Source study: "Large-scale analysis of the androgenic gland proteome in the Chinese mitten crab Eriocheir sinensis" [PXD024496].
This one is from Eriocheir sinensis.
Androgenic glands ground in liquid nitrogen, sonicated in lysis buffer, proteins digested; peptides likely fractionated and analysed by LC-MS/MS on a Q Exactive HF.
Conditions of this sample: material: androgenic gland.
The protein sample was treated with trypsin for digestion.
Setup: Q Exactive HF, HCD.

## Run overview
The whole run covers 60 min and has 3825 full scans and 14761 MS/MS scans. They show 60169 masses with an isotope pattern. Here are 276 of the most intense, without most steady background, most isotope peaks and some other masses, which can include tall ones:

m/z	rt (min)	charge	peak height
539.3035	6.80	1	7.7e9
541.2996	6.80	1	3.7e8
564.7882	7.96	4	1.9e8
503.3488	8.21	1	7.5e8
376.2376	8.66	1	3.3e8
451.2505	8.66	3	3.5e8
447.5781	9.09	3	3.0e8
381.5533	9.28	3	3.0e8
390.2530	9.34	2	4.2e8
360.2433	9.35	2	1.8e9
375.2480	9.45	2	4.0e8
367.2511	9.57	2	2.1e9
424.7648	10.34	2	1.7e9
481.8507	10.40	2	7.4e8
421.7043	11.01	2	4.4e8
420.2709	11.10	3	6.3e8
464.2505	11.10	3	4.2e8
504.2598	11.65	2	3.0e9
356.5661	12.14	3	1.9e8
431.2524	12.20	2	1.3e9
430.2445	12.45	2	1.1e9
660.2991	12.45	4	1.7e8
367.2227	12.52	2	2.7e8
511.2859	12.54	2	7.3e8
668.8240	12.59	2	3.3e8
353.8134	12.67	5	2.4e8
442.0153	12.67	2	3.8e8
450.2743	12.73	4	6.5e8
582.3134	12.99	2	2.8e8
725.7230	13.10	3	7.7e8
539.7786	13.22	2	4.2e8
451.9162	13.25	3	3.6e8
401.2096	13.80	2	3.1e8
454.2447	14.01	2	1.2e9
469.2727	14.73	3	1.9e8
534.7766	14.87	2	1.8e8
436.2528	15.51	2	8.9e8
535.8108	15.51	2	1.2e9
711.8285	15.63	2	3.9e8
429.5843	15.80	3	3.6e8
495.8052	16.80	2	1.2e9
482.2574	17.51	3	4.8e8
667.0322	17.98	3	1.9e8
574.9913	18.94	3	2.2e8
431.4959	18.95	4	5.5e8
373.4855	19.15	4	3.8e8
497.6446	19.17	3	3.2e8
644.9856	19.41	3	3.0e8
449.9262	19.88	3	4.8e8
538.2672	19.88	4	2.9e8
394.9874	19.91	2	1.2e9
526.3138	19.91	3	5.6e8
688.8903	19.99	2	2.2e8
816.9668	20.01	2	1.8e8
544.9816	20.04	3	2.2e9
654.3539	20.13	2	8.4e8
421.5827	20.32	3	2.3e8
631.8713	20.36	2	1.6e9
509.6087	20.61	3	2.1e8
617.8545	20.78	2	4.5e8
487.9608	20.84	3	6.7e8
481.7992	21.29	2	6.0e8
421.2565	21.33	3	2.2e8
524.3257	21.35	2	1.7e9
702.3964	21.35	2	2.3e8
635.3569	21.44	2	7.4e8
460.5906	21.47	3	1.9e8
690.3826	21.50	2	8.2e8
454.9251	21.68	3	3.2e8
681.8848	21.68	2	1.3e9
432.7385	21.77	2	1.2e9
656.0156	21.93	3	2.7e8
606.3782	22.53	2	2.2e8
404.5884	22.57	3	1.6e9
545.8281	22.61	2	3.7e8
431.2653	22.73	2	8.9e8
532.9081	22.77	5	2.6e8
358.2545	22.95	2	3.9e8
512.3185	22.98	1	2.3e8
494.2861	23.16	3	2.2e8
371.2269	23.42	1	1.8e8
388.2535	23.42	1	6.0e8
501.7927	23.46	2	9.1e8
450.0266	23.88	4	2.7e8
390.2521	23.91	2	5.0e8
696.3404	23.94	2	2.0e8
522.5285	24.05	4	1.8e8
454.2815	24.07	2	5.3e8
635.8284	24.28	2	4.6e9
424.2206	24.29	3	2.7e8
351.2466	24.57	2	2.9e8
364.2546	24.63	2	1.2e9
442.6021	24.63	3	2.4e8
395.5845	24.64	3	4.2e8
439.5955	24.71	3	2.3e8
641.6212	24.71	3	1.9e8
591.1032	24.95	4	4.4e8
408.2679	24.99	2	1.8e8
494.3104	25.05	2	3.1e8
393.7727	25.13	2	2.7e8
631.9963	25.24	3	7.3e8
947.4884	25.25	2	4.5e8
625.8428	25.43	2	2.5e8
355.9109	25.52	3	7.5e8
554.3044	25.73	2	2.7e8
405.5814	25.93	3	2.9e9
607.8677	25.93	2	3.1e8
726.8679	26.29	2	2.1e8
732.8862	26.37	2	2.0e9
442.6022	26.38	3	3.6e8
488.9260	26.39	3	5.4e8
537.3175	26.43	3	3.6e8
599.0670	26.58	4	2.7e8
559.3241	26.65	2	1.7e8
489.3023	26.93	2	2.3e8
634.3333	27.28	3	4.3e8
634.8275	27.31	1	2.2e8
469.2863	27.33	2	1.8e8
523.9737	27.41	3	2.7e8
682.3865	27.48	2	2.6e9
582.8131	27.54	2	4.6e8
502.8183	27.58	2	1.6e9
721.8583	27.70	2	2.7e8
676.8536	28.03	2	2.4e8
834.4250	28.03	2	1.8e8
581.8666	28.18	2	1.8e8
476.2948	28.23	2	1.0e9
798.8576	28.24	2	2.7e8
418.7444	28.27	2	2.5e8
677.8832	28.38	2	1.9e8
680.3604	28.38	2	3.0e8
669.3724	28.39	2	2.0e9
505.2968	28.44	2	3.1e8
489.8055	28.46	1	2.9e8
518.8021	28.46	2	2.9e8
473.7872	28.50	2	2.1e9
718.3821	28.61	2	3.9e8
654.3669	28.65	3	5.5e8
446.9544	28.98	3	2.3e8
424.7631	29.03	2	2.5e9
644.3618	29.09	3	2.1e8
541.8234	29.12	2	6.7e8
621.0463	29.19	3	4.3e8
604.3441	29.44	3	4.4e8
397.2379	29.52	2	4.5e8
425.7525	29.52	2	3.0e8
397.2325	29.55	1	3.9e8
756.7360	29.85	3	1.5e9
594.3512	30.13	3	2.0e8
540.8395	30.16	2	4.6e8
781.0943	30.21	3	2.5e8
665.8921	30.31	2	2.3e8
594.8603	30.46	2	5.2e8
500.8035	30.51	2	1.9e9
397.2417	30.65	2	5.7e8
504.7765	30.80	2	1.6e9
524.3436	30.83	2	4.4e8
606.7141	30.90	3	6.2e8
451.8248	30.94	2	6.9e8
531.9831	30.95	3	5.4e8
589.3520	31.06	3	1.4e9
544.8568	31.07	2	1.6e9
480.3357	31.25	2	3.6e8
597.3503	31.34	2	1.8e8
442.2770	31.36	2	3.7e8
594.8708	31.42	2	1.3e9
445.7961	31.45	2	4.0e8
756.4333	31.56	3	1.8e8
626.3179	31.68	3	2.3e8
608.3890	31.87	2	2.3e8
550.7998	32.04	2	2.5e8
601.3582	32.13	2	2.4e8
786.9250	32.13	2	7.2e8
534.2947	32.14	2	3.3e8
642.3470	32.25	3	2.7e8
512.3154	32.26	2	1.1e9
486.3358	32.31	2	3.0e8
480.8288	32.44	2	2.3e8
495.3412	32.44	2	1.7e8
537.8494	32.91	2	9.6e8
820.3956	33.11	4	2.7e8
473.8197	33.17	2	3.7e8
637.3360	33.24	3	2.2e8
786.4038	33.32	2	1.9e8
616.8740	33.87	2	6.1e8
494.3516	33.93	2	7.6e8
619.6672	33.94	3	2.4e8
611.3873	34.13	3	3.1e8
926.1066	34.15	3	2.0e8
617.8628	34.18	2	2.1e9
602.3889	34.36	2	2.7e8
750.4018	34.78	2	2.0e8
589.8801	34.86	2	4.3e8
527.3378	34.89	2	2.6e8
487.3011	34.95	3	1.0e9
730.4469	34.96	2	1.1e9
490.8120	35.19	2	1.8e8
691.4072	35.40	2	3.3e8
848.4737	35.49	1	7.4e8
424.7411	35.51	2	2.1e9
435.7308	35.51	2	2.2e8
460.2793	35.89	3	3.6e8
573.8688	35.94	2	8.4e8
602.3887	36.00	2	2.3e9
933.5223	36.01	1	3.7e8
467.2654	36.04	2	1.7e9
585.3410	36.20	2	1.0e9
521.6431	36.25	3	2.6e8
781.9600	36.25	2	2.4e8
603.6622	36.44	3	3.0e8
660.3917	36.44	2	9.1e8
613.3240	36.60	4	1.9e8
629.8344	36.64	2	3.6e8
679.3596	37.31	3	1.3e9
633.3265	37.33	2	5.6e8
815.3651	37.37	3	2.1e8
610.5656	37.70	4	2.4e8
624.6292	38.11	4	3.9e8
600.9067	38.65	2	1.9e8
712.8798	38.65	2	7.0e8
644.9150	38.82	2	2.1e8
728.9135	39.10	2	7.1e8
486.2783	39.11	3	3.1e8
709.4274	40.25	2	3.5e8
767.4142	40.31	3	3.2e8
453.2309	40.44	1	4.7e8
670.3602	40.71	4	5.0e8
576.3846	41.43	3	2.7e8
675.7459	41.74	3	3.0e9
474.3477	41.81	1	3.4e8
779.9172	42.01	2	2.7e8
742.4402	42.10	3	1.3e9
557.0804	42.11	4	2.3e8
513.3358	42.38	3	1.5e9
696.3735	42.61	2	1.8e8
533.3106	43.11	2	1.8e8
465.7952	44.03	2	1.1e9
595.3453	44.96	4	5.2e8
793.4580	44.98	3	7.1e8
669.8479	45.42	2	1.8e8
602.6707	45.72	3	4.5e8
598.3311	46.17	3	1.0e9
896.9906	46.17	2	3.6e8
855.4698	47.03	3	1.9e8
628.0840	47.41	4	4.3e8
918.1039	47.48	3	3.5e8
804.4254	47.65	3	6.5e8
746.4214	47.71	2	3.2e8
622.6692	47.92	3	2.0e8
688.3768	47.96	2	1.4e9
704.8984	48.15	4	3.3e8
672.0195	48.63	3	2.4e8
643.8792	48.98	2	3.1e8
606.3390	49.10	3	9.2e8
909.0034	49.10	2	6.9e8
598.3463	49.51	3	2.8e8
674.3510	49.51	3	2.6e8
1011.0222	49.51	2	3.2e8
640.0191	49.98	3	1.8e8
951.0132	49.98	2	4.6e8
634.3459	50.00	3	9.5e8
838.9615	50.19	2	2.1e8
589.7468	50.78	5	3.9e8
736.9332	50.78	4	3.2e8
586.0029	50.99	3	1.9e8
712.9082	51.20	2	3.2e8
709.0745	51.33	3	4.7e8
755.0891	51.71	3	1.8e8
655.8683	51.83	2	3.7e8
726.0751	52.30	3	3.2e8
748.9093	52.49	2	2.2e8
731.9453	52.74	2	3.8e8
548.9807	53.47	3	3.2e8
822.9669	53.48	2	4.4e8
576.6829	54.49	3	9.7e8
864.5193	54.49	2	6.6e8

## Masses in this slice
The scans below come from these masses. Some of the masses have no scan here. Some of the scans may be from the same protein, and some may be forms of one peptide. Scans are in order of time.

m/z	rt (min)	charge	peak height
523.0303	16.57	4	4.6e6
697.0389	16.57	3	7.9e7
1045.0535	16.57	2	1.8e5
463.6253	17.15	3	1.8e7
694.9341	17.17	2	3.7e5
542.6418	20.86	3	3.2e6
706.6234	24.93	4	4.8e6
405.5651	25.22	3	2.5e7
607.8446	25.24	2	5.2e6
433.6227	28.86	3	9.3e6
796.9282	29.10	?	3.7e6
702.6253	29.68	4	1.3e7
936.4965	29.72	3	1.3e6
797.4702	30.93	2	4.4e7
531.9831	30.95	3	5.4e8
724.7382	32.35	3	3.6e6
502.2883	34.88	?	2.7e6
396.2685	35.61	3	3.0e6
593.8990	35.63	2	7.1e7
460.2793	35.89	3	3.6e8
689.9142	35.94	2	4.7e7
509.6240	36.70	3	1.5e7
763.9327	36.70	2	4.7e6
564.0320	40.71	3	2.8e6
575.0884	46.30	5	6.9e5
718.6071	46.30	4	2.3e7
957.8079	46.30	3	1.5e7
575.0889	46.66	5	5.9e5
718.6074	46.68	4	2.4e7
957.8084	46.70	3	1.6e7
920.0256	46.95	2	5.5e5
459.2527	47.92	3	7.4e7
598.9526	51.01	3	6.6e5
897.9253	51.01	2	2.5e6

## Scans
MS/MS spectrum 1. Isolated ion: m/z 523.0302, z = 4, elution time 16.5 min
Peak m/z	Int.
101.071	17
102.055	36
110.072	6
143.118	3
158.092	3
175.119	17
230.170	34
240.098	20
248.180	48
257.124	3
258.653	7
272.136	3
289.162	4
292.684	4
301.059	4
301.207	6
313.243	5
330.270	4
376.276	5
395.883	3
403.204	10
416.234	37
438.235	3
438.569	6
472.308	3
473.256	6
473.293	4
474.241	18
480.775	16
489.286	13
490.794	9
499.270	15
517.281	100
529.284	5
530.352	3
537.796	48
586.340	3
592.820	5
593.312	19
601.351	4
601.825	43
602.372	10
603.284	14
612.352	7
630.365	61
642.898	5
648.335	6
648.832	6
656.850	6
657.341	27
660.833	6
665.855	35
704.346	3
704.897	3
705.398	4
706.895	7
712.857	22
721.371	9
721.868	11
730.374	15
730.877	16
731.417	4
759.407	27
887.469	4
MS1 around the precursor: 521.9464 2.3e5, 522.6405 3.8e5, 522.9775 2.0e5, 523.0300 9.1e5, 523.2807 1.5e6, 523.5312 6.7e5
Fragment annotation:
- b3, 517.281
- b4, 630.365
- y7++, 537.796
- y8++, 601.825
- b2, 416.234
- imm E, 102.055
- y9++, 665.855
- intact tag, 230.170
- y9-NH3++, 657.341
- b5, 759.407
- y8-NH3++, 593.312
- y4, 474.241
- imm Q, 101.071
- y1, 175.119
- y10++ iso1, 730.877
- y6++, 480.775
- b3-H2O, 499.270
- y10++, 730.374
- y5, 603.284
- a3, 489.286
- y10-NH3++, 721.868
- a4, 602.372
- y3, 403.204
- y10-H2O++, 721.371
- b4-H2O, 612.352
- y9-H2O++, 656.850
- b1, 301.207
- y7-NH3++, 529.284
- y8-H2O++, 592.820
- y2, 289.162
- b6, 887.469
- int. NK(+229.16)E, 601.351
- a5, 731.417
- y1-NH3, 158.092
- y2-NH3, 272.136
- int. QQ, 257.124
- int. NK(+229.16), 472.308
Leading candidate: (+229.16)-ADTLEQQNK(+229.16)EANNR (0.99)

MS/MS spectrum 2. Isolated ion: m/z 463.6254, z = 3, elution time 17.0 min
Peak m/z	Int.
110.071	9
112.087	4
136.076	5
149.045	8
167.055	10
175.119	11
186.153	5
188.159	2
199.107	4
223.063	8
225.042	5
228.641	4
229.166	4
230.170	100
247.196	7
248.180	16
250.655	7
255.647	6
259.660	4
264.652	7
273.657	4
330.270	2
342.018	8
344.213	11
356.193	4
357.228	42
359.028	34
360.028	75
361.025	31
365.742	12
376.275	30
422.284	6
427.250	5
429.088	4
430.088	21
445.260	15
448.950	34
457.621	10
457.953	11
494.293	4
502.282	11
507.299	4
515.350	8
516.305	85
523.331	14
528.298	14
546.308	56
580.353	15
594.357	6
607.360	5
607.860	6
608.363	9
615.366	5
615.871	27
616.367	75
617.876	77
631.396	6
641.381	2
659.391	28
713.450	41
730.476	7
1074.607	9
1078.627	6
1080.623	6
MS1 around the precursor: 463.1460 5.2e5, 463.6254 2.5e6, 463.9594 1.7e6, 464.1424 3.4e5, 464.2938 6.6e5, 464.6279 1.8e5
Fragment annotation:
- intact tag, 230.170
- b3, 546.308
- y4-NH3++, 357.228
- y4-NH3, 713.450
- y1, 376.275
- b4, 659.391
- b2, 445.260
- y7++, 523.331
- b3-H2O, 528.298
- y4++, 365.742
- b1, 344.213
- parent-NH3+++, 457.953
- parent-H2O+++, 457.621
- y2-NH3, 515.350
- y4, 730.476
- a4, 631.396
- y5++, 422.284
- b2-H2O, 427.250
- b7++, 507.299
- imm R-NH3, 112.087
- b4-H2O, 641.381
Leading candidate: (+229.16)-NTTIPTRK(+229.16) (0.95)

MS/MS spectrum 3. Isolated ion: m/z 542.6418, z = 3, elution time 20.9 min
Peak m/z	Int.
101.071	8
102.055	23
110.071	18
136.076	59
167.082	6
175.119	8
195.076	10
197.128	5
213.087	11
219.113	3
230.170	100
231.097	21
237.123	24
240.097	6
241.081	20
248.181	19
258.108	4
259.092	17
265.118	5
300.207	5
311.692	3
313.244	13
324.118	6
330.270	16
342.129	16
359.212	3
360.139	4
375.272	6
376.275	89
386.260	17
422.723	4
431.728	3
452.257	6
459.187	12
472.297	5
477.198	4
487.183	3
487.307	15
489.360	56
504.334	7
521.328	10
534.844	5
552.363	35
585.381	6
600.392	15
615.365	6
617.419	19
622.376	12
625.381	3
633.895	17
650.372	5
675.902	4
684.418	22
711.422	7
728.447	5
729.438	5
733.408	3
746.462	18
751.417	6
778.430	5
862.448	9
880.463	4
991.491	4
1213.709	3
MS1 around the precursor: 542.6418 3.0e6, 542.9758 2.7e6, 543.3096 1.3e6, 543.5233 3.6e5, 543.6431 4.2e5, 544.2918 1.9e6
Fragment annotation:
- intact tag, 230.170
- y1, 376.275
- imm Y, 136.076
- y2, 489.360
- y5++, 552.363
- int. TY-CO, 237.123
- a1, 102.055
- y7++, 684.418
- a2, 231.097
- b2-H2O, 241.081
- y3, 617.419
- y4, 746.462
- y6++, 633.895
- b2, 259.092
- b3-H2O, 342.129
- y3-NH3, 600.392
- int. K(+229.16)E, 487.307
- int. TYK(+229.16), 622.376
- int. YK(+229.16), 521.328
- b5-H2O, 862.448
- imm Q, 101.071
- int. K(+229.16)EQ, 615.365
- int. EQ-H2O, 240.097
- int. ETYK(+229.16), 751.417
- int. YK(+229.16)E, 650.372
- y4-NH3, 729.438
- y4-H2O, 728.447
- int. TY, 265.118
- int. YK(+229.16)EQ, 778.430
- y7-NH3++, 675.902
- int. EQ, 258.108
- b6-H2O, 991.491
- b3, 360.139
- b5, 880.463
- y6-NH3++, 625.381
- b5-H2O++, 431.728
Leading candidate: EETYK(+229.16)EQIK(+229.16) (0.99)

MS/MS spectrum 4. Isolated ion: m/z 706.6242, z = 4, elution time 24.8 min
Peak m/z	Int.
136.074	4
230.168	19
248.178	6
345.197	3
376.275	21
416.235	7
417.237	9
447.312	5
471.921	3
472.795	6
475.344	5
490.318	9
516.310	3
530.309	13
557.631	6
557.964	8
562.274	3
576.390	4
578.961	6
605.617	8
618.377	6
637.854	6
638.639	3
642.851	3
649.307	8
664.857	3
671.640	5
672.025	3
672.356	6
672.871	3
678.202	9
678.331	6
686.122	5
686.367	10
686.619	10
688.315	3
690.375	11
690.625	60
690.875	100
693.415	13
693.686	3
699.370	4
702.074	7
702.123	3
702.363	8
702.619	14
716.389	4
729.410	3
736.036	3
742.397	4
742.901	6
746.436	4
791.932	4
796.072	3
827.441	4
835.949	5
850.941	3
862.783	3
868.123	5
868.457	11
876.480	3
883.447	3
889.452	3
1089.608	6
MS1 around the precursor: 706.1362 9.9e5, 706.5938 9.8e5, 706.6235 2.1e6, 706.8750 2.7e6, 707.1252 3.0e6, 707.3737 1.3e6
Fragment annotation:
- parent-CH4SO++++ iso1, 690.875
- parent-CH4SO++++, 690.625
- y1, 376.275
- intact tag, 230.168
- parent-NH3++++ iso1, 702.619
- b5++, 530.309
- y2, 490.318
- parent-NH3++++, 702.363
- y3, 618.377
- b4++, 472.795
- b11+++, 578.961
- y7, 1089.608
- y10++, 716.389
- y4, 746.436
- parent-H2O++++, 702.123
- b15+++, 736.036
- y4-NH3, 729.410
Leading candidate: (+229.16)-LEK(+229.16)DN(+0.98)AM(+15.99)DRADTLEQQNK(+229.16) (0.90)

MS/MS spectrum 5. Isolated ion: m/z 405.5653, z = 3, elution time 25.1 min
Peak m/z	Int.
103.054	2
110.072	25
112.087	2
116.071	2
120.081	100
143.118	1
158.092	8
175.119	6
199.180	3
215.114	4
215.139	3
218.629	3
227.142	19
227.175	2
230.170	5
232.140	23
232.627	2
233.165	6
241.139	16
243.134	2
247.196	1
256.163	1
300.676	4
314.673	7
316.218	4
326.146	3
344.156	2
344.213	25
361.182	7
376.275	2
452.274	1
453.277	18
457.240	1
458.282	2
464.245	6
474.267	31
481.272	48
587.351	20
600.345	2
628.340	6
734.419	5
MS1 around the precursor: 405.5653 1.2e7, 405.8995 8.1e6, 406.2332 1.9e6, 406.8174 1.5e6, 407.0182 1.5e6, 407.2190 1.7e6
Fragment annotation:
- imm F, 120.081
- b2, 481.272
- y4, 474.267
- imm H, 110.072
- b1, 344.213
- y2, 232.140
- y5, 587.351
- a2, 453.277
- b2++, 241.139
- y1-NH3, 158.092
- b3++, 314.673
- y3, 361.182
- y1, 175.119
- b3, 628.340
- b2-NH3, 464.245
- intact tag, 230.170
- y6, 734.419
- y2-NH3, 215.114
- a1, 316.218
- int. IL-CO, 199.180
- int. LE-CO, 215.139
- int. LE, 243.134
- imm R-NH3, 112.087
- a3, 600.345
- y3-NH3, 344.156
- int. IL, 227.175
- b2-NH3++, 232.627
- y4-NH3, 457.240
Leading candidate: (+229.16)-NHFILEGR (0.99)

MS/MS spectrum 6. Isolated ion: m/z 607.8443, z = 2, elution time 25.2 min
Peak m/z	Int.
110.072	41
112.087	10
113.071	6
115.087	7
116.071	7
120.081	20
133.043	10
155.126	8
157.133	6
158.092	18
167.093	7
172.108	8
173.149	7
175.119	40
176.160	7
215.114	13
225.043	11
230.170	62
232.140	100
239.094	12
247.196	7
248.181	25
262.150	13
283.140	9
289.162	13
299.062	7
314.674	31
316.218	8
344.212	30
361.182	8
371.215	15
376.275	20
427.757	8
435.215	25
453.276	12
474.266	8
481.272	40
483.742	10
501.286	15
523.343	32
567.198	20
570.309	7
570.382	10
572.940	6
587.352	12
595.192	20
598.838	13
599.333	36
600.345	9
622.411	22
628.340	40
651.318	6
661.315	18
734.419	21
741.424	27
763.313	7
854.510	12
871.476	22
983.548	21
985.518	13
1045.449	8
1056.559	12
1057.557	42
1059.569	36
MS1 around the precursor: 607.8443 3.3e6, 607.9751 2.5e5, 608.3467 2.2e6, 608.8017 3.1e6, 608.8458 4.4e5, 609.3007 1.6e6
Same neutral mass as scan 5, at another charge and at about the same time. Recurring here: scan 5's b2, b3, y1, y2, y3, y4, y5 and y6.
Fragment annotation:
- y2, 232.140
- intact tag, 230.170
- imm H, 110.072
- b2, 481.272
- y1, 175.119
- b3, 628.340
- parent-NH3++, 599.333
- b1, 344.212
- b4, 741.424
- y7, 871.476
- b6, 983.548
- y6, 734.419
- imm F, 120.081
- y1-NH3, 158.092
- b4++, 371.215
- y2-NH3, 215.114
- parent-H2O++, 598.838
- b5, 854.510
- y5, 587.352
- a2, 453.276
- imm R-NH3, 112.087
- a3, 600.345
- y4, 474.266
- a1, 316.218
- b5++, 427.757
- y3, 361.182
Leading candidate: (+229.16)-NHFILEGR (0.99)

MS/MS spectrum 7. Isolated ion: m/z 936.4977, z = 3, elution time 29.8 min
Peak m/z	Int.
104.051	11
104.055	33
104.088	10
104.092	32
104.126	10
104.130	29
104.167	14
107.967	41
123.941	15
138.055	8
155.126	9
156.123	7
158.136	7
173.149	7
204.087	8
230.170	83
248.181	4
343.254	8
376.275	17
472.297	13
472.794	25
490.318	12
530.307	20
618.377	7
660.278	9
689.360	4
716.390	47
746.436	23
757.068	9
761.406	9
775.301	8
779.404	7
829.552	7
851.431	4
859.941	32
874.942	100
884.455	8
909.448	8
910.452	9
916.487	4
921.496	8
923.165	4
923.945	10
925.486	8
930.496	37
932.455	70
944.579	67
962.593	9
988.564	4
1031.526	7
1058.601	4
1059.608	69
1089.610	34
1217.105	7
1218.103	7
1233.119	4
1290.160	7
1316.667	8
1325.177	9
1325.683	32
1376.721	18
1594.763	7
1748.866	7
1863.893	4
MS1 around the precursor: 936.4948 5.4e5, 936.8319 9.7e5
Compared with scan 4, the neutral mass is about 16.00 Da lighter. Shared peaks include scan 4's b4++, b5++, y1, y2, y3, y4, y7 and y10++.
Fragment annotation:
- y13++, 874.942
- intact tag, 230.170
- y14++, 932.455
- b5, 1059.608
- b4, 944.579
- y10++, 716.390
- parent-H2O+++, 930.496
- y7, 1089.610
- b11++, 859.941
- b4++, 472.794
- y4, 746.436
- b5++, 530.307
- b8, 1376.721
- y1, 376.275
- b2, 472.297
- y2, 490.318
- imm M, 104.051
- y14-NH3++, 923.945
- b1, 343.254
- y16+++, 779.404
- y3, 618.377
- y13, 1748.866
- b14++, 1031.526
- b3, 829.552
- b11-NH3++, 851.431
- y6, 988.564
- y14, 1863.893
- y17++, 1233.119
Leading candidate: (+229.16)-LEK(+229.16)DN(+0.98)AMDRADTLEQQNK(+229.16) (0.99)

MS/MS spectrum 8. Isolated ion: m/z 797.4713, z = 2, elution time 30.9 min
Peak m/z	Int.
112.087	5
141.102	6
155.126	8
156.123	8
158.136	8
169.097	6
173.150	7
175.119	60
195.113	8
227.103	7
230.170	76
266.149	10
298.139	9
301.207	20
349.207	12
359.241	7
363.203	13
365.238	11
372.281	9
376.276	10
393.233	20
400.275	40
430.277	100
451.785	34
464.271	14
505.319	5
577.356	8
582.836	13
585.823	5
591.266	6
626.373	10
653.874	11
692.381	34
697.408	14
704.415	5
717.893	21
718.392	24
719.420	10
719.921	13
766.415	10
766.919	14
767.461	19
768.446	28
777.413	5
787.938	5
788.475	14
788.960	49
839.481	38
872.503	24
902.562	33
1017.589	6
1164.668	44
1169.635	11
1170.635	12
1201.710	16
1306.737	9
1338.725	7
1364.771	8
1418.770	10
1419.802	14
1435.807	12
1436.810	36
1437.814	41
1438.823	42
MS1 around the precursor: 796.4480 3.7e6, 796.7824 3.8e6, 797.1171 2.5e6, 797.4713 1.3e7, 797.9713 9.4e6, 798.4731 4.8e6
Fragment annotation:
- y4, 430.277
- intact tag, 230.170
- y1, 175.119
- parent-NH3++, 788.960
- b6, 1164.668
- b4, 692.381
- y6++, 451.785
- y6, 902.562
- b1, 393.233
- y9, 1201.710
- b2, 464.271
- b6++, 582.836
- b8++, 653.874
- a1, 365.238
- b8, 1306.737
- b3, 577.356
- y3, 359.241
- y7, 1017.589
- imm R-NH3, 112.087
Leading candidate: (+229.16)-YALDK(+229.16)DAALR (0.99)

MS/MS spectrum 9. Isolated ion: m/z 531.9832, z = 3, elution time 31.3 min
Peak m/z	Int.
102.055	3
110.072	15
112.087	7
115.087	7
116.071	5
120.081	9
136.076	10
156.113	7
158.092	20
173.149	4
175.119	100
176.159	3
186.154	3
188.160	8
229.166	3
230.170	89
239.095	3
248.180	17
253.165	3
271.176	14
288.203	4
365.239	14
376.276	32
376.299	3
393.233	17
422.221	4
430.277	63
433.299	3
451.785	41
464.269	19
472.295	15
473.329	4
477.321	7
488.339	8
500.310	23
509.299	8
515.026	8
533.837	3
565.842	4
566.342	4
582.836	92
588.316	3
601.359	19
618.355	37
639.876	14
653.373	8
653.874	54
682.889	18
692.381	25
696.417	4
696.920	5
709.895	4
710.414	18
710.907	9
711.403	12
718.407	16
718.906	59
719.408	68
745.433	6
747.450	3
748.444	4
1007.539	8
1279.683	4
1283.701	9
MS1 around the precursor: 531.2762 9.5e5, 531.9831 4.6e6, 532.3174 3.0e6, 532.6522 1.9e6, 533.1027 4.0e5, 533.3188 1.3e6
Same neutral mass as scan 8, in a different charge state and at about the same time. Shared peaks include that scan's b1, b2, b4, b6++, b8++, y1, y4 and y6++.
Fragment annotation:
- y1, 175.119
- b6++, 582.836
- intact tag, 230.170
- y4, 430.277
- b8++, 653.874
- y6++, 451.785
- b7++, 618.355
- b4, 692.381
- y1-NH3, 158.092
- b2, 464.269
- y9++, 601.359
- b9++, 710.414
- b1, 393.233
- y2-NH3, 271.176
- a1, 365.239
- imm Y, 136.076
- y7++, 509.299
- imm R-NH3, 112.087
- y8++ iso1, 566.342
- y8++, 565.842
- y2, 288.203
- int. DK(+229.16)D, 588.316
Leading candidate: (+229.16)-YALDK(+229.16)DAALR (0.99)

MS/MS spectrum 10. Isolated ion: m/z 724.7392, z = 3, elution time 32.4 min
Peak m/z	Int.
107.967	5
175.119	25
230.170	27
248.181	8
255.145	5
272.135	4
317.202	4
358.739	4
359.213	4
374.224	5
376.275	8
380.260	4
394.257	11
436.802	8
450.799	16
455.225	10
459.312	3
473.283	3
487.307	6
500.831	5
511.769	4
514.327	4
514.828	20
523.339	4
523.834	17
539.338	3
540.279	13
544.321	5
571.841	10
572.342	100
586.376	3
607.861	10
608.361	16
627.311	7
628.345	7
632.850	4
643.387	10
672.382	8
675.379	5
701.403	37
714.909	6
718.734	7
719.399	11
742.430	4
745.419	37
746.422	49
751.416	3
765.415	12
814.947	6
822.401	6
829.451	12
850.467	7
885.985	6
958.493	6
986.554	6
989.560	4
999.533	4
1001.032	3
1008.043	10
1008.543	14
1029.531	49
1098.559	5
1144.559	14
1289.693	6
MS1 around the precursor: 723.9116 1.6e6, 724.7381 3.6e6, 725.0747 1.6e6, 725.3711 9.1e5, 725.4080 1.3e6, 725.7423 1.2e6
Fragment annotation:
- b6++, 572.342
- y10, 1029.531
- intact tag, 230.170
- y1, 175.119
- b5++, 514.828
- b4++, 450.799
- y11, 1144.559
- y8, 829.451
- b10++, 765.415
- b3++, 394.257
- y6, 643.387
- b7++, 607.861
- b8++, 672.382
- b12++, 850.467
- parent-H2O+++, 718.734
- y9, 958.493
- b11++, 814.947
- b13++, 885.985
- y5, 544.321
- b2++, 358.739
- b1, 359.213
- y2-NH3, 272.135
- y4, 473.283
Leading candidate: (+229.16)-EK(+229.16)ALQN(+0.98)AEGEVAALNR (0.99)

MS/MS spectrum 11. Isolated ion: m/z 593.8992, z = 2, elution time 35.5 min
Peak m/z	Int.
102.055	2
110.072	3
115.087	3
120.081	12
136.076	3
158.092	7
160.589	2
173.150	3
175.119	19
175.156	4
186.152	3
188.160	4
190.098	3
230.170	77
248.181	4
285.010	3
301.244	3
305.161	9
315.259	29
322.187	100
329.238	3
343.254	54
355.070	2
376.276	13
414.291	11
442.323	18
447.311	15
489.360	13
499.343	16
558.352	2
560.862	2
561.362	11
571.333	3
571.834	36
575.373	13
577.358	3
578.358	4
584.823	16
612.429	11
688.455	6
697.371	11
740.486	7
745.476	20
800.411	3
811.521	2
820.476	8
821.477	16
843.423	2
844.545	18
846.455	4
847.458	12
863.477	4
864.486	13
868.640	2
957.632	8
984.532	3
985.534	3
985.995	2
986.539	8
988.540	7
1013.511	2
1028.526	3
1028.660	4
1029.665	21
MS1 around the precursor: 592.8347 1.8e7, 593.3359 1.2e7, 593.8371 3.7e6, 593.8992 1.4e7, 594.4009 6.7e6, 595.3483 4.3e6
Fragment annotation:
- intact tag, 230.170
- b1, 343.254
- a1, 315.259
- y5, 745.476
- y6, 844.545
- b2, 442.323
- b3, 499.343
- y2, 447.311
- y1, 376.276
- y3, 575.373
- b4, 612.429
- b5, 740.486
- y4, 688.455
- b6, 811.521
Leading candidate: (+229.16)-LVGIQAK(+229.16) (0.99)

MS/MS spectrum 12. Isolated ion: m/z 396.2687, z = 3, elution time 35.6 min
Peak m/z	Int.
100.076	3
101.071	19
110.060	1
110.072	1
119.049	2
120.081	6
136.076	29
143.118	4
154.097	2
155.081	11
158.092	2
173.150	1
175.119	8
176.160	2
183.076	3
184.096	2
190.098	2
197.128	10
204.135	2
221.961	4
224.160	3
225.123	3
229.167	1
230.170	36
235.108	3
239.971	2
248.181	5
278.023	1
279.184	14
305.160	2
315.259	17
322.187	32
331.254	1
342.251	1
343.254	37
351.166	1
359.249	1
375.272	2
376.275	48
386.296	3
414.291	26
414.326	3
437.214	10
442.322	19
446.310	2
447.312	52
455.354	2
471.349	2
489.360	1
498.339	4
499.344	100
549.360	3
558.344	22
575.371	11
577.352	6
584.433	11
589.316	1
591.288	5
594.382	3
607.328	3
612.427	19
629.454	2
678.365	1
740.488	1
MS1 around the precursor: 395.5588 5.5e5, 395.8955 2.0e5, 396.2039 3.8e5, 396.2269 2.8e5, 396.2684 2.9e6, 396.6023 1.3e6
Same neutral mass as scan 11, at another charge and at about the same time. The peaks in common include scan 11's b1, b2, b3, b4, b5, y1, y2 and y3.
Fragment annotation:
- b3, 499.344
- y2, 447.312
- y1, 376.275
- b1, 343.254
- intact tag, 230.170
- y3-NH3, 558.344
- b4, 612.427
- imm Q, 101.071
- b2, 442.322
- a1, 315.259
- a4, 584.433
- y3, 575.371
- a2, 414.326
- y2++, 224.160
- a3, 471.349
- b5, 740.488
- y1-NH3, 359.249
Leading candidate: (+229.16)-LVGIQAK(+229.16) (0.98)

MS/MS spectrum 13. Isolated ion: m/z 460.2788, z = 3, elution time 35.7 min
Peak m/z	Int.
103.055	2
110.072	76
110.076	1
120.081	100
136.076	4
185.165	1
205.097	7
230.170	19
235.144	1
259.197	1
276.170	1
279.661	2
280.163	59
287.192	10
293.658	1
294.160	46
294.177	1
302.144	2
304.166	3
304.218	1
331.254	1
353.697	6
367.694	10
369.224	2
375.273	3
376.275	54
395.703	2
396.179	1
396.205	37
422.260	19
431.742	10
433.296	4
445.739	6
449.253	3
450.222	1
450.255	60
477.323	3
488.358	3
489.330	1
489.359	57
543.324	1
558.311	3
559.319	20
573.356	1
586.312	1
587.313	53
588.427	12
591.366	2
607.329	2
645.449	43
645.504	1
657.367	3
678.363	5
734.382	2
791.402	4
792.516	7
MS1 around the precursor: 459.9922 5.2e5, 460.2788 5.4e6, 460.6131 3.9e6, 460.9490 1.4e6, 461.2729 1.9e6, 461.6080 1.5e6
Fragment annotation:
- imm F, 120.081
- imm H, 110.072
- b2, 450.255
- y2, 489.359
- y1, 376.275
- b3, 587.313
- b3++, 294.160
- y4, 645.449
- b5++, 396.205
- a3, 559.319
- a2, 422.260
- intact tag, 230.170
- y3, 588.427
- b4++, 367.694
- b1, 287.192
- y5, 792.516
- int. FG, 205.097
- b6++, 445.739
- imm Y, 136.076
- b5, 791.402
- int. FGV, 304.166
- b4, 734.382
- a1, 259.197
Leading candidate: (+229.16)-GYHFGVLK(+229.16) (0.99)

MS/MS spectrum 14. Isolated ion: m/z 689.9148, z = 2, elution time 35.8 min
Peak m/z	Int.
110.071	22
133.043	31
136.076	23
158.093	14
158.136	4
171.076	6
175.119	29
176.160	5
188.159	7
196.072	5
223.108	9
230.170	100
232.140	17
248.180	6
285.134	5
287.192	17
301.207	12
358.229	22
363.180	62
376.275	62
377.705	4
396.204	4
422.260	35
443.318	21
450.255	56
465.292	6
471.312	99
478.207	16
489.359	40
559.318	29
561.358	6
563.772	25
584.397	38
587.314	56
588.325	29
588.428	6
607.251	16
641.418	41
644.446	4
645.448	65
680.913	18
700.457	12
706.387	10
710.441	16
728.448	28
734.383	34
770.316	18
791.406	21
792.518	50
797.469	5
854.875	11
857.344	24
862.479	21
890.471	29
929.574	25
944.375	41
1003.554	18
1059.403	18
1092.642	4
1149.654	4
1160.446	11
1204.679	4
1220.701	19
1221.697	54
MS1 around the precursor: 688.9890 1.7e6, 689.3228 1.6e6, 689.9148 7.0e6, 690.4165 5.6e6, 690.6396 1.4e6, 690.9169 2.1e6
Same neutral mass as scan 13, at another charge and at about the same time. Recurring here: scan 13's b4, b5, b5++, y1, y2, y3, y4 and y5.
Fragment annotation:
- intact tag, 230.170
- y4, 645.448
- y1, 376.275
- b3, 587.314
- b2, 450.255
- y5, 792.518
- y2, 489.359
- a2, 422.260
- b4, 734.383
- b6, 890.471
- a3, 559.318
- y6, 929.574
- imm Y, 136.076
- imm H, 110.071
- a6, 862.479
- b5, 791.406
- b7, 1003.554
- parent-H2O++, 680.913
- b1, 287.192
- a4, 706.387
- y3, 588.428
- y6++, 465.292
- y7, 1092.642
- b5++, 396.204
Leading candidate: (+229.16)-GYHFGVLK(+229.16) (0.99)

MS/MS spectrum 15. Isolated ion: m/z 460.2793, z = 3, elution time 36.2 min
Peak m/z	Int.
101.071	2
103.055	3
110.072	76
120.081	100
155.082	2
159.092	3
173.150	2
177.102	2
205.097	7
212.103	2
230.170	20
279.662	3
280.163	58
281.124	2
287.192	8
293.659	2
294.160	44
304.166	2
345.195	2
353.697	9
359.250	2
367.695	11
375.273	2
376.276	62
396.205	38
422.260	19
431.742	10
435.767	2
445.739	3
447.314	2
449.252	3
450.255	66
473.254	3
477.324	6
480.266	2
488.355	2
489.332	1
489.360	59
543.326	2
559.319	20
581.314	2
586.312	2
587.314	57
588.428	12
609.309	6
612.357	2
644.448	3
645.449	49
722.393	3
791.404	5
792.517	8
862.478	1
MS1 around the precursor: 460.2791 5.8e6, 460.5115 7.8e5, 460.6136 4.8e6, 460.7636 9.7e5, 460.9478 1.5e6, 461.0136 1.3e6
Same neutral mass as scan 14, at another charge and at about the same time. Recurring here: scan 14's b3, b5, b5++, y1, y2, y3, y4 and y5.
Fragment annotation:
- imm F, 120.081
- imm H, 110.072
- b2, 450.255
- y1, 376.276
- y2, 489.360
- b3, 587.314
- y4, 645.449
- b3++, 294.160
- b5++, 396.205
- a3, 559.319
- intact tag, 230.170
- a2, 422.260
- y3, 588.428
- b4++, 367.695
- b1, 287.192
- y5, 792.517
- int. FG, 205.097
- b5, 791.404
- b6++, 445.739
- int. FGV, 304.166
- y1-NH3, 359.250
- int. FG-CO, 177.102
Leading candidate: (+229.16)-GYHFGVLK(+229.16) (0.99)

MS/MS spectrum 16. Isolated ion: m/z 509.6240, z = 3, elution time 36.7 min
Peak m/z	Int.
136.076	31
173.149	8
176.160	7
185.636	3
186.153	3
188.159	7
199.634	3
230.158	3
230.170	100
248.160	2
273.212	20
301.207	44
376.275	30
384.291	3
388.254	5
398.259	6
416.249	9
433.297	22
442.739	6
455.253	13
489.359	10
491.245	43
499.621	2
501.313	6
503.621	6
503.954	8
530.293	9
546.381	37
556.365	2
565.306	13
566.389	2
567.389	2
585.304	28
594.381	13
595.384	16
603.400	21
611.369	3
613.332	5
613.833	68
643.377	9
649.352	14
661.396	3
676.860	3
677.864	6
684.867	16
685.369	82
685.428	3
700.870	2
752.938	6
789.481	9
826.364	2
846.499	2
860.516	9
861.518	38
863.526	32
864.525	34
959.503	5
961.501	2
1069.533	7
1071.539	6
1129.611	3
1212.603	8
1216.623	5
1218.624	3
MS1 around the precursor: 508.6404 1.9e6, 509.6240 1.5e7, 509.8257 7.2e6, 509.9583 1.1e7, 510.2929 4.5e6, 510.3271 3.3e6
Fragment annotation:
- intact tag, 230.170
- y9++, 613.833
- b1, 301.207
- y3, 546.381
- imm Y, 136.076
- y1, 376.275
- y2, 433.297
- a1, 273.212
- b4, 594.381
- y8++, 565.306
- parent-NH3+++, 503.954
- parent-H2O+++, 503.621
- b2, 398.259
- y8, 1129.611
- a4, 566.389
Leading candidate: (+229.16)-APPVYSDLGK(+229.16) with a sodium ion in place of a proton (+21.982 Da); the site is not settled (0.90)

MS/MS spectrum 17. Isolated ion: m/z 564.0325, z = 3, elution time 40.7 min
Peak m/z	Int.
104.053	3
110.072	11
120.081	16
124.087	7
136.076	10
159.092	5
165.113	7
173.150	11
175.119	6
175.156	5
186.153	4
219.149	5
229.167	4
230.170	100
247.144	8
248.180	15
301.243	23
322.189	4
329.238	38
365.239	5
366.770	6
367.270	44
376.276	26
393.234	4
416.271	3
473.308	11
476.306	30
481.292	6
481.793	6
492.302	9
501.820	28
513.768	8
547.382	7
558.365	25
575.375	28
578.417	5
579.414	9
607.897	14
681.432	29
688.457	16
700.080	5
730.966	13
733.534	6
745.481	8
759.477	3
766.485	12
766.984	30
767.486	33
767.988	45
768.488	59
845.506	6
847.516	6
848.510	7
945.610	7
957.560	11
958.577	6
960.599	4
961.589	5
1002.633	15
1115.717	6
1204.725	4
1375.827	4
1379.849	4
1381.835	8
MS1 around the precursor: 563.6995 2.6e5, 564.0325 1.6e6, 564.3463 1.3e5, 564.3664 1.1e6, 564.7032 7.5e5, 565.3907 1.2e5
Fragment annotation:
- intact tag, 230.170
- y2++, 367.270
- b1, 329.238
- b2, 476.306
- y8++, 681.432
- y5++, 501.820
- b3, 575.375
- y1, 376.276
- y6++, 558.365
- a1, 301.243
- b4, 688.457
- imm F, 120.081
- y5, 1002.633
- y7++, 607.897
- b7, 957.560
- y4++, 473.308
- int. FV, 247.144
- b5, 745.481
- a3, 547.382
- y4, 945.610
- y2, 733.534
- y6, 1115.717
- int. FV-CO, 219.149
- y3-NH3++, 416.271
Leading candidate: (+229.16)-VFVIGPDK(+229.16)K(+229.16) (0.99)

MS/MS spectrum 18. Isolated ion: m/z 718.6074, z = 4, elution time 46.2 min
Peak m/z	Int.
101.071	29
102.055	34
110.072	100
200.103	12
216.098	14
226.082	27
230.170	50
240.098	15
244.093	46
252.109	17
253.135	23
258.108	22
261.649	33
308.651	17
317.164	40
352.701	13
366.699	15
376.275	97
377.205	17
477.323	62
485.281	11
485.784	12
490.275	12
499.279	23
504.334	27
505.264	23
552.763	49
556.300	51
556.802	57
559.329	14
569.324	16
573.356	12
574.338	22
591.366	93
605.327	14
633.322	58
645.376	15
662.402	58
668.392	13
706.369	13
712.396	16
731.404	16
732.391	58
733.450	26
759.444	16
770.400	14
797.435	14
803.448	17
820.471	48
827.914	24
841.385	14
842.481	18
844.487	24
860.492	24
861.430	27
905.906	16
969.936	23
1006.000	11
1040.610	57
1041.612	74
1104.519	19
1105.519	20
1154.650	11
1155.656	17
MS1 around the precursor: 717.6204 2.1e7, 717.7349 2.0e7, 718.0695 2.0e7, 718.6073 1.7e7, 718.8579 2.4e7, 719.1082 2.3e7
Fragment annotation:
- y1, 376.275
- y3, 591.366
- y2, 477.323
- y4, 662.402
- b4, 732.391
- b3, 633.322
- intact tag, 230.170
- y6, 820.471
- imm E, 102.055
- imm Q, 101.071
- b5, 861.430
- y13++, 827.914
- b2, 505.264
- y3-NH3, 574.338
- b7 iso1, 1105.519
- b7, 1104.519
- y6-NH3, 803.448
- b1, 377.205
- b3-CH4SO, 569.324
- y4-NH3, 645.376
- a3, 605.327
- y12++, 770.400
- b5-CH4SO, 797.435
- b4-CH4SO, 668.392
- y11++, 706.369
- y3-H2O, 573.356
- y16++, 1006.000
Leading candidate: (+229.16)-M(+15.99)QQVENELDQAQEQLSAANTK(+229.16) with a sodium ion in place of a proton (+21.982 Da); the site is not settled (0.90)

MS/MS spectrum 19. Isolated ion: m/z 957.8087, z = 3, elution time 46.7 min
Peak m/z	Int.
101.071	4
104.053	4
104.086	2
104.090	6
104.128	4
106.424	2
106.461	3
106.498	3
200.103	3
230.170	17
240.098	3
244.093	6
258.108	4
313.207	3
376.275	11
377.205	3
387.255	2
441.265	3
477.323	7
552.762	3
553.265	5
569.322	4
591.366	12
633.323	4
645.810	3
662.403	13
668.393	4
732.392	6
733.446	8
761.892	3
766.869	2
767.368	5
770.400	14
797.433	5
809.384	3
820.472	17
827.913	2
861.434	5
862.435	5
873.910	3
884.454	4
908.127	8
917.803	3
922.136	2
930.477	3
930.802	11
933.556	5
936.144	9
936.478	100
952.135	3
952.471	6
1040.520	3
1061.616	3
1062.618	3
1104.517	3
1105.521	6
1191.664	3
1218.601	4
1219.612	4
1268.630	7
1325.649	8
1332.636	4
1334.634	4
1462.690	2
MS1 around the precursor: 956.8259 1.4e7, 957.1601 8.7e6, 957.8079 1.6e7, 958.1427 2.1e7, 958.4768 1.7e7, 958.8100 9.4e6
The same neutral mass as scan 18, at another charge and at about the same time. Shared peaks include that scan's b7, y1, y2, y3, y4, y6, y12++ and y13++.
Fragment annotation:
- parent-CH4SO+++, 936.478
- intact tag, 230.170
- y6, 820.472
- y12++, 770.400
- y4, 662.403
- y3, 591.366
- y1, 376.275
- y5, 733.446
- b9-CH4SO, 1268.630
- y2, 477.323
- parent-NH3+++ iso1, 952.471
- b4, 732.392
- y7, 933.556
- b5 iso1, 862.435
- b5-CH4SO, 797.433
- b5, 861.434
- b9, 1332.636
- imm M, 104.053
- b4-CH4SO, 668.393
- y14++, 884.454
- b3-CH4SO, 569.322
- b3, 633.323
- imm Q, 101.071
- b7, 1104.517
- parent-NH3+++, 952.135
- y12-NH3++, 761.892
- y8 iso1, 1062.618
- b1, 377.205
- b7-CH4SO, 1040.520
- y8, 1061.616
- b2-CH4SO, 441.265
- y13++, 827.913
Leading candidate: (+229.16)-M(+15.99)QQVENELDQAQEQLSAANTK(+229.16) with a sodium ion in place of a proton (+21.982 Da) (unlocalised) (0.90)

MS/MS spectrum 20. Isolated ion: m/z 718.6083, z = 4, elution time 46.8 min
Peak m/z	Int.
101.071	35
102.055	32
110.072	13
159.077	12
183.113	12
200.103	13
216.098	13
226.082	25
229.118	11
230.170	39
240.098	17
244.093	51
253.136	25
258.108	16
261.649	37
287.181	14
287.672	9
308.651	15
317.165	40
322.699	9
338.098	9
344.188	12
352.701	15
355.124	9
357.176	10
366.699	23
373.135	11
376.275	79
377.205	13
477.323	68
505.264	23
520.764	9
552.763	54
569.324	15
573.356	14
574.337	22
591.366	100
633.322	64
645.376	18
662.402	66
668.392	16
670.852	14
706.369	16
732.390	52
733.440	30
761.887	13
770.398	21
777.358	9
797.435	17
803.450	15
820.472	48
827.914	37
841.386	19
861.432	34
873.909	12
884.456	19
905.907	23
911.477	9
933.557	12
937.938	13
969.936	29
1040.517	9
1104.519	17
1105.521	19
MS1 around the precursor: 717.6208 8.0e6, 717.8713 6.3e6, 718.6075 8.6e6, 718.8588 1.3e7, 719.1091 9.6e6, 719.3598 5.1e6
Same neutral mass as scan 19, in a different charge state and at about the same time. The peaks in common include that scan's y3, y4, y5, y6, y7, y12++, y13++ and y14++.
Fragment annotation:
- y3, 591.366
- y1, 376.275
- y2, 477.323
- y4, 662.402
- b3, 633.322
- b4, 732.390
- int. EN, 244.093
- y6, 820.472
- intact tag, 230.170
- y13++, 827.914
- imm Q, 101.071
- b5, 861.432
- imm E, 102.055
- y5, 733.440
- int. EN-H2O, 226.082
- b2, 505.264
- y3-NH3, 574.337
- y12++, 770.398
- b7 iso1, 1105.521
- y14++, 884.456
- y4-NH3, 645.376
- b5-CH4SO, 797.435
- b7, 1104.519
- y11++, 706.369
- b4-CH4SO, 668.392
- y6-NH3, 803.450
- b3-CH4SO, 569.324
- y3-H2O++, 287.181
- y3-H2O, 573.356
- y10++, 670.852
- int. QA, 200.103
- b1, 377.205
- y12-NH3++, 761.887
- int. NT, 216.098
- y7, 933.557
- int. SA, 159.077
- int. VE, 229.118
- int. ENE, 373.135
- int. QVE, 357.176
- y3-NH3++, 287.672
- int. ENE-H2O, 355.124
- b7-CH4SO, 1040.517
- y4-H2O++, 322.699
- b6-CH4SO, 911.477
Leading candidate: (+229.16)-M(+15.99)QQVENELDQAQEQLSAANTK(+229.16) and a sodium ion in place of a proton (+21.982 Da), position not fixed by the fragments (0.90)

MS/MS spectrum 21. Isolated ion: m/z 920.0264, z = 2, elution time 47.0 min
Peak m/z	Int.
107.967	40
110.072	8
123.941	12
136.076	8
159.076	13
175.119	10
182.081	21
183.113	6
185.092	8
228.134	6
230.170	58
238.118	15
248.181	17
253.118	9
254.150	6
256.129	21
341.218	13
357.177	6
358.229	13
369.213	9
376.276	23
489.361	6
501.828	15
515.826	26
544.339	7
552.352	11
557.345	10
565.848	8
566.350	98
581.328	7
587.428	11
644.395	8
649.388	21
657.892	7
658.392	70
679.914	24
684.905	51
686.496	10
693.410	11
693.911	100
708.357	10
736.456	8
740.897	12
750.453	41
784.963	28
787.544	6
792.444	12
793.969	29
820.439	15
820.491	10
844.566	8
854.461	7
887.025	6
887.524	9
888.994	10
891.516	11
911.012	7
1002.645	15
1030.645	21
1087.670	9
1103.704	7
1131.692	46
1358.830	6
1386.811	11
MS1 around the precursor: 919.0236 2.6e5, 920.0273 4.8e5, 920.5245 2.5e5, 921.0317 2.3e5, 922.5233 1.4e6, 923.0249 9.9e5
Fragment annotation:
- b9++, 693.911
- b6++, 566.350
- b8++, 658.392
- intact tag, 230.170
- b9-H2O++, 684.905
- b6, 1131.692
- b10++, 750.453
- b11++, 793.969
- b11-H2O++, 784.963
- y1, 182.081
- b8-H2O++, 649.388
- int. PSA, 256.129
- b5, 1030.645
- int. PSA-H2O, 238.118
- a5, 1002.645
- int. TG, 159.076
- b1, 587.428
- b9, 1386.811
- b6-H2O++, 557.345
- b2, 686.496
- y7, 708.357
- int. PSAI, 369.213
- y2, 253.118
- imm Y, 136.076
- b4, 844.566
- int. PS, 185.092
- parent-H2O++, 911.012
- a6, 1103.704
- b3, 787.544
- int. TPSA, 357.177
Leading candidate: (+229.16)-K(+229.16)VTGWTPSAISAY (0.99)

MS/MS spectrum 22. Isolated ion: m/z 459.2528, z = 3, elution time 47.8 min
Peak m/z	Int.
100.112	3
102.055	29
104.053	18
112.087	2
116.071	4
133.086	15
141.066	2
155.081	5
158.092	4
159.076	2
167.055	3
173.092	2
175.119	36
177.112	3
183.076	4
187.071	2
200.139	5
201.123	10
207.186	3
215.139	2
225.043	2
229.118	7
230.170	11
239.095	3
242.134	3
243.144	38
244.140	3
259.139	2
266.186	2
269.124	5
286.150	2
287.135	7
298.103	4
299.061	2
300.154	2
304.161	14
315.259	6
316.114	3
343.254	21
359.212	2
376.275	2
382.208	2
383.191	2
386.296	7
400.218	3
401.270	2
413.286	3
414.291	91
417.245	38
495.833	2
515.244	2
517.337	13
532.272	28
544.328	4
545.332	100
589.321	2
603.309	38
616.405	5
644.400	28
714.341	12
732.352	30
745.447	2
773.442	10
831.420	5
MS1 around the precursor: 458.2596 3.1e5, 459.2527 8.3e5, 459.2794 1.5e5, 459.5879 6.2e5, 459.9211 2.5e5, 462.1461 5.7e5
Fragment annotation:
- b3, 545.332
- b2, 414.291
- y3, 417.245
- y5, 603.309
- y1, 175.119
- y6, 732.352
- imm E, 102.055
- b4, 644.400
- y4, 532.272
- b1, 343.254
- imm M, 104.053
- y2, 304.161
- a3, 517.337
- y6-H2O, 714.341
- intact tag, 230.170
- int. VE-CO, 201.123
- b5, 773.442
- y2-NH3, 287.135
- a2, 386.296
- int. VE, 229.118
- a1, 315.259
- y7, 831.420
- a4, 616.405
- int. EAD-H2O, 298.103
- y1-NH3, 158.092
- int. EAD, 316.114
- y3-NH3, 400.218
- imm R-NH3, 112.087
- int. AD, 187.071
- y2-H2O, 286.150
- y4-NH3, 515.244
- int. AD-CO, 159.076
- a5, 745.447
- int. VEA, 300.154
Leading candidate: (+229.16)-LAMVEADLER (0.99)

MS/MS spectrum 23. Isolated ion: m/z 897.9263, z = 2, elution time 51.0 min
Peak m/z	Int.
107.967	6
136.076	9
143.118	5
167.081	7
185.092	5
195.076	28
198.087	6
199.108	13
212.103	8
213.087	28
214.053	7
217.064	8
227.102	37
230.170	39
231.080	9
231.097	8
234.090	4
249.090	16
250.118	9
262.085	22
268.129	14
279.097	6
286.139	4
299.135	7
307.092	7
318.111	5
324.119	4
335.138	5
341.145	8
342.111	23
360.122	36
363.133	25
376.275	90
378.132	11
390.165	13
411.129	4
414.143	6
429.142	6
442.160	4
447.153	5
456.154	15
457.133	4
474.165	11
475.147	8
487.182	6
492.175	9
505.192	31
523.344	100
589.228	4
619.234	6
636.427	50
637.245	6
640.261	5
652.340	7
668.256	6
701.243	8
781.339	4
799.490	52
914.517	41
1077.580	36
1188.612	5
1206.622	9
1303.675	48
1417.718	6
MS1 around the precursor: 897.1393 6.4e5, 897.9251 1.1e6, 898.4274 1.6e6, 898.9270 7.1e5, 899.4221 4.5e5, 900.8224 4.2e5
Fragment annotation:
- y2, 523.344
- y1, 376.275
- y4, 799.490
- y3, 636.427
- y8, 1303.675
- y5, 914.517
- intact tag, 230.170
- int. PE, 227.102
- b3-H2O, 360.122
- y6, 1077.580
- int. PEYD, 505.192
- b2-H2O, 213.087
- int. TM(+15.99)N, 363.133
- int. M(+15.99)N, 262.085
- int. TM(+15.99), 249.090
- int. PEY, 390.165
- int. PE-CO, 199.108
- b4-H2O, 474.165
- b3, 378.132
- imm Y, 136.076
- int. TM(+15.99)-H2O, 231.080
- b4, 492.175
- y7, 1206.622
- int. NPE, 341.145
- b2, 231.097
- int. NP, 212.103
- b6-NH3, 701.243
- b4-NH3, 475.147
- y8++, 652.340
- int. PEYDY, 668.256
- y9, 1417.718
- int. YD, 279.097
- y7-H2O, 1188.612
- b5, 589.228
- int. M(+15.99)N-CO, 234.090
- int. YDY, 442.160
- int. PEYDYL, 781.339
Leading candidate: (+42.01)-STM(+15.99)NPEYDYLFK(+229.16) (0.99)

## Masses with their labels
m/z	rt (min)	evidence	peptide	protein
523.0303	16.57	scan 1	(+229.16)-ADTLEQQNK(+229.16)EANNR	Tropomyosin (A4URH3)
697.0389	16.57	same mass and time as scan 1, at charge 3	(+229.16)-ADTLEQQNK(+229.16)EANNR	Tropomyosin (A4URH3)
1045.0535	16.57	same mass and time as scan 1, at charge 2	(+229.16)-ADTLEQQNK(+229.16)EANNR	Tropomyosin (A4URH3)
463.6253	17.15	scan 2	(+229.16)-NTTIPTRK(+229.16)	Heat shock protein 70 (A0A8K1X2Y3)
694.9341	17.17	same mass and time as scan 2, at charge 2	(+229.16)-NTTIPTRK(+229.16)	Heat shock protein 70 (A0A8K1X2Y3)
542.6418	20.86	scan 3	EETYK(+229.16)EQIK(+229.16)	Tropomyosin (A4URH3)
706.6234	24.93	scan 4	(+229.16)-LEK(+229.16)DN(+0.98)AM(+15.99)DRADTLEQQNK(+229.16)	Tropomyosin (A4URH3)
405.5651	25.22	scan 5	(+229.16)-NHFILEGR	CN-A
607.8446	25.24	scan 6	(+229.16)-NHFILEGR	CN-A
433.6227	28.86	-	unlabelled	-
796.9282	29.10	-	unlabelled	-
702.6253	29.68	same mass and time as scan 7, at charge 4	(+229.16)-LEK(+229.16)DN(+0.98)AMDRADTLEQQNK(+229.16)	Tropomyosin (A4URH3)
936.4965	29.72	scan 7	(+229.16)-LEK(+229.16)DN(+0.98)AMDRADTLEQQNK(+229.16)	Tropomyosin (A4URH3)
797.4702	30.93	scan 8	(+229.16)-YALDK(+229.16)DAALR	Voltage-dependent anion-selective channel (D9IG67)
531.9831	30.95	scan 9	(+229.16)-YALDK(+229.16)DAALR	Voltage-dependent anion-selective channel (D9IG67)
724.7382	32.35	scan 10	(+229.16)-EK(+229.16)ALQN(+0.98)AEGEVAALNR	Tropomyosin (A4URH3)
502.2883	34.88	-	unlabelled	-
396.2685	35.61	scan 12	(+229.16)-LVGIQAK(+229.16)	Heat shock protein 70 (A0A8K1X2Y3)
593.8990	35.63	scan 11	(+229.16)-LVGIQAK(+229.16)	Heat shock protein 70 (A0A8K1X2Y3)
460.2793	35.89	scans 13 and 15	(+229.16)-GYHFGVLK(+229.16)	Voltage-dependent anion-selective channel (D9IG67)
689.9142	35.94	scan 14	(+229.16)-GYHFGVLK(+229.16)	Voltage-dependent anion-selective channel (D9IG67)
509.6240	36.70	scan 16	(+229.16)-APPVYSDLGK(+229.16) + a sodium ion in place of a proton (+21.982 Da) (site open)	Voltage-dependent anion-selective channel (D9IG67)
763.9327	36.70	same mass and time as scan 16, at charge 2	(+229.16)-APPVYSDLGK(+229.16), carrying a sodium ion in place of a proton (+21.982 Da) at an undetermined site	Voltage-dependent anion-selective channel (D9IG67)
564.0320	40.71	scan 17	(+229.16)-VFVIGPDK(+229.16)K(+229.16)	PRX6
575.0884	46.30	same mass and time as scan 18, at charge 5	(+229.16)-M(+15.99)QQVENELDQAQEQLSAANTK(+229.16) + a sodium ion in place of a proton (+21.982 Da) (site open)	Tropomyosin (A4URH3)
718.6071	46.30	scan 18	(+229.16)-M(+15.99)QQVENELDQAQEQLSAANTK(+229.16) plus a sodium ion in place of a proton (+21.982 Da), site not determined	Tropomyosin (A4URH3)
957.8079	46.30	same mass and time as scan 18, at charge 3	(+229.16)-M(+15.99)QQVENELDQAQEQLSAANTK(+229.16) and a sodium ion in place of a proton (+21.982 Da), position not fixed by the fragments	Tropomyosin (A4URH3)
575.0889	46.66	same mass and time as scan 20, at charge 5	(+229.16)-M(+15.99)QQVENELDQAQEQLSAANTK(+229.16) plus a sodium ion in place of a proton (+21.982 Da), site not determined	Tropomyosin (A4URH3)
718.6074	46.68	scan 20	(+229.16)-M(+15.99)QQVENELDQAQEQLSAANTK(+229.16) plus a sodium ion in place of a proton (+21.982 Da), site not determined	Tropomyosin (A4URH3)
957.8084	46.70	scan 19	(+229.16)-M(+15.99)QQVENELDQAQEQLSAANTK(+229.16) + a sodium ion in place of a proton (+21.982 Da) (site open)	Tropomyosin (A4URH3)
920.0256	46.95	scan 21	(+229.16)-K(+229.16)VTGWTPSAISAY	Carnitine O-palmitoyltransferase 2 (A0A385IU68)
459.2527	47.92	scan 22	(+229.16)-LAMVEADLER	Tropomyosin (A4URH3)
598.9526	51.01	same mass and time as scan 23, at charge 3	(+42.01)-STM(+15.99)NPEYDYLFK(+229.16)	Rab-1 (L7RUN6)
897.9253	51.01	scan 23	(+42.01)-STM(+15.99)NPEYDYLFK(+229.16)	Rab-1 (L7RUN6)

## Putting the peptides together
- Scans 1, 3, 4, 7, 10, 18, 19, 20 and 22: 6 peptides of Tropomyosin (A4URH3, Eriocheir sinensis). These scans cover residues 13-35, 50-70, 75-90, 169-178 and 218-226 of its 284 residues.
- Scans 2, 11 and 12: 2 peptides of Heat shock protein 70 (A0A8K1X2Y3, Eriocheir sinensis). These scans cover residues 57-63 and 419-426 of its 638 residues.
- Scans 8, 9, 13, 14, 15 and 16: 3 peptides of Voltage-dependent anion-selective channel (D9IG67, Eriocheir sinensis). These scans cover residues 2-11, 20-27 and 224-233 of its 282 residues.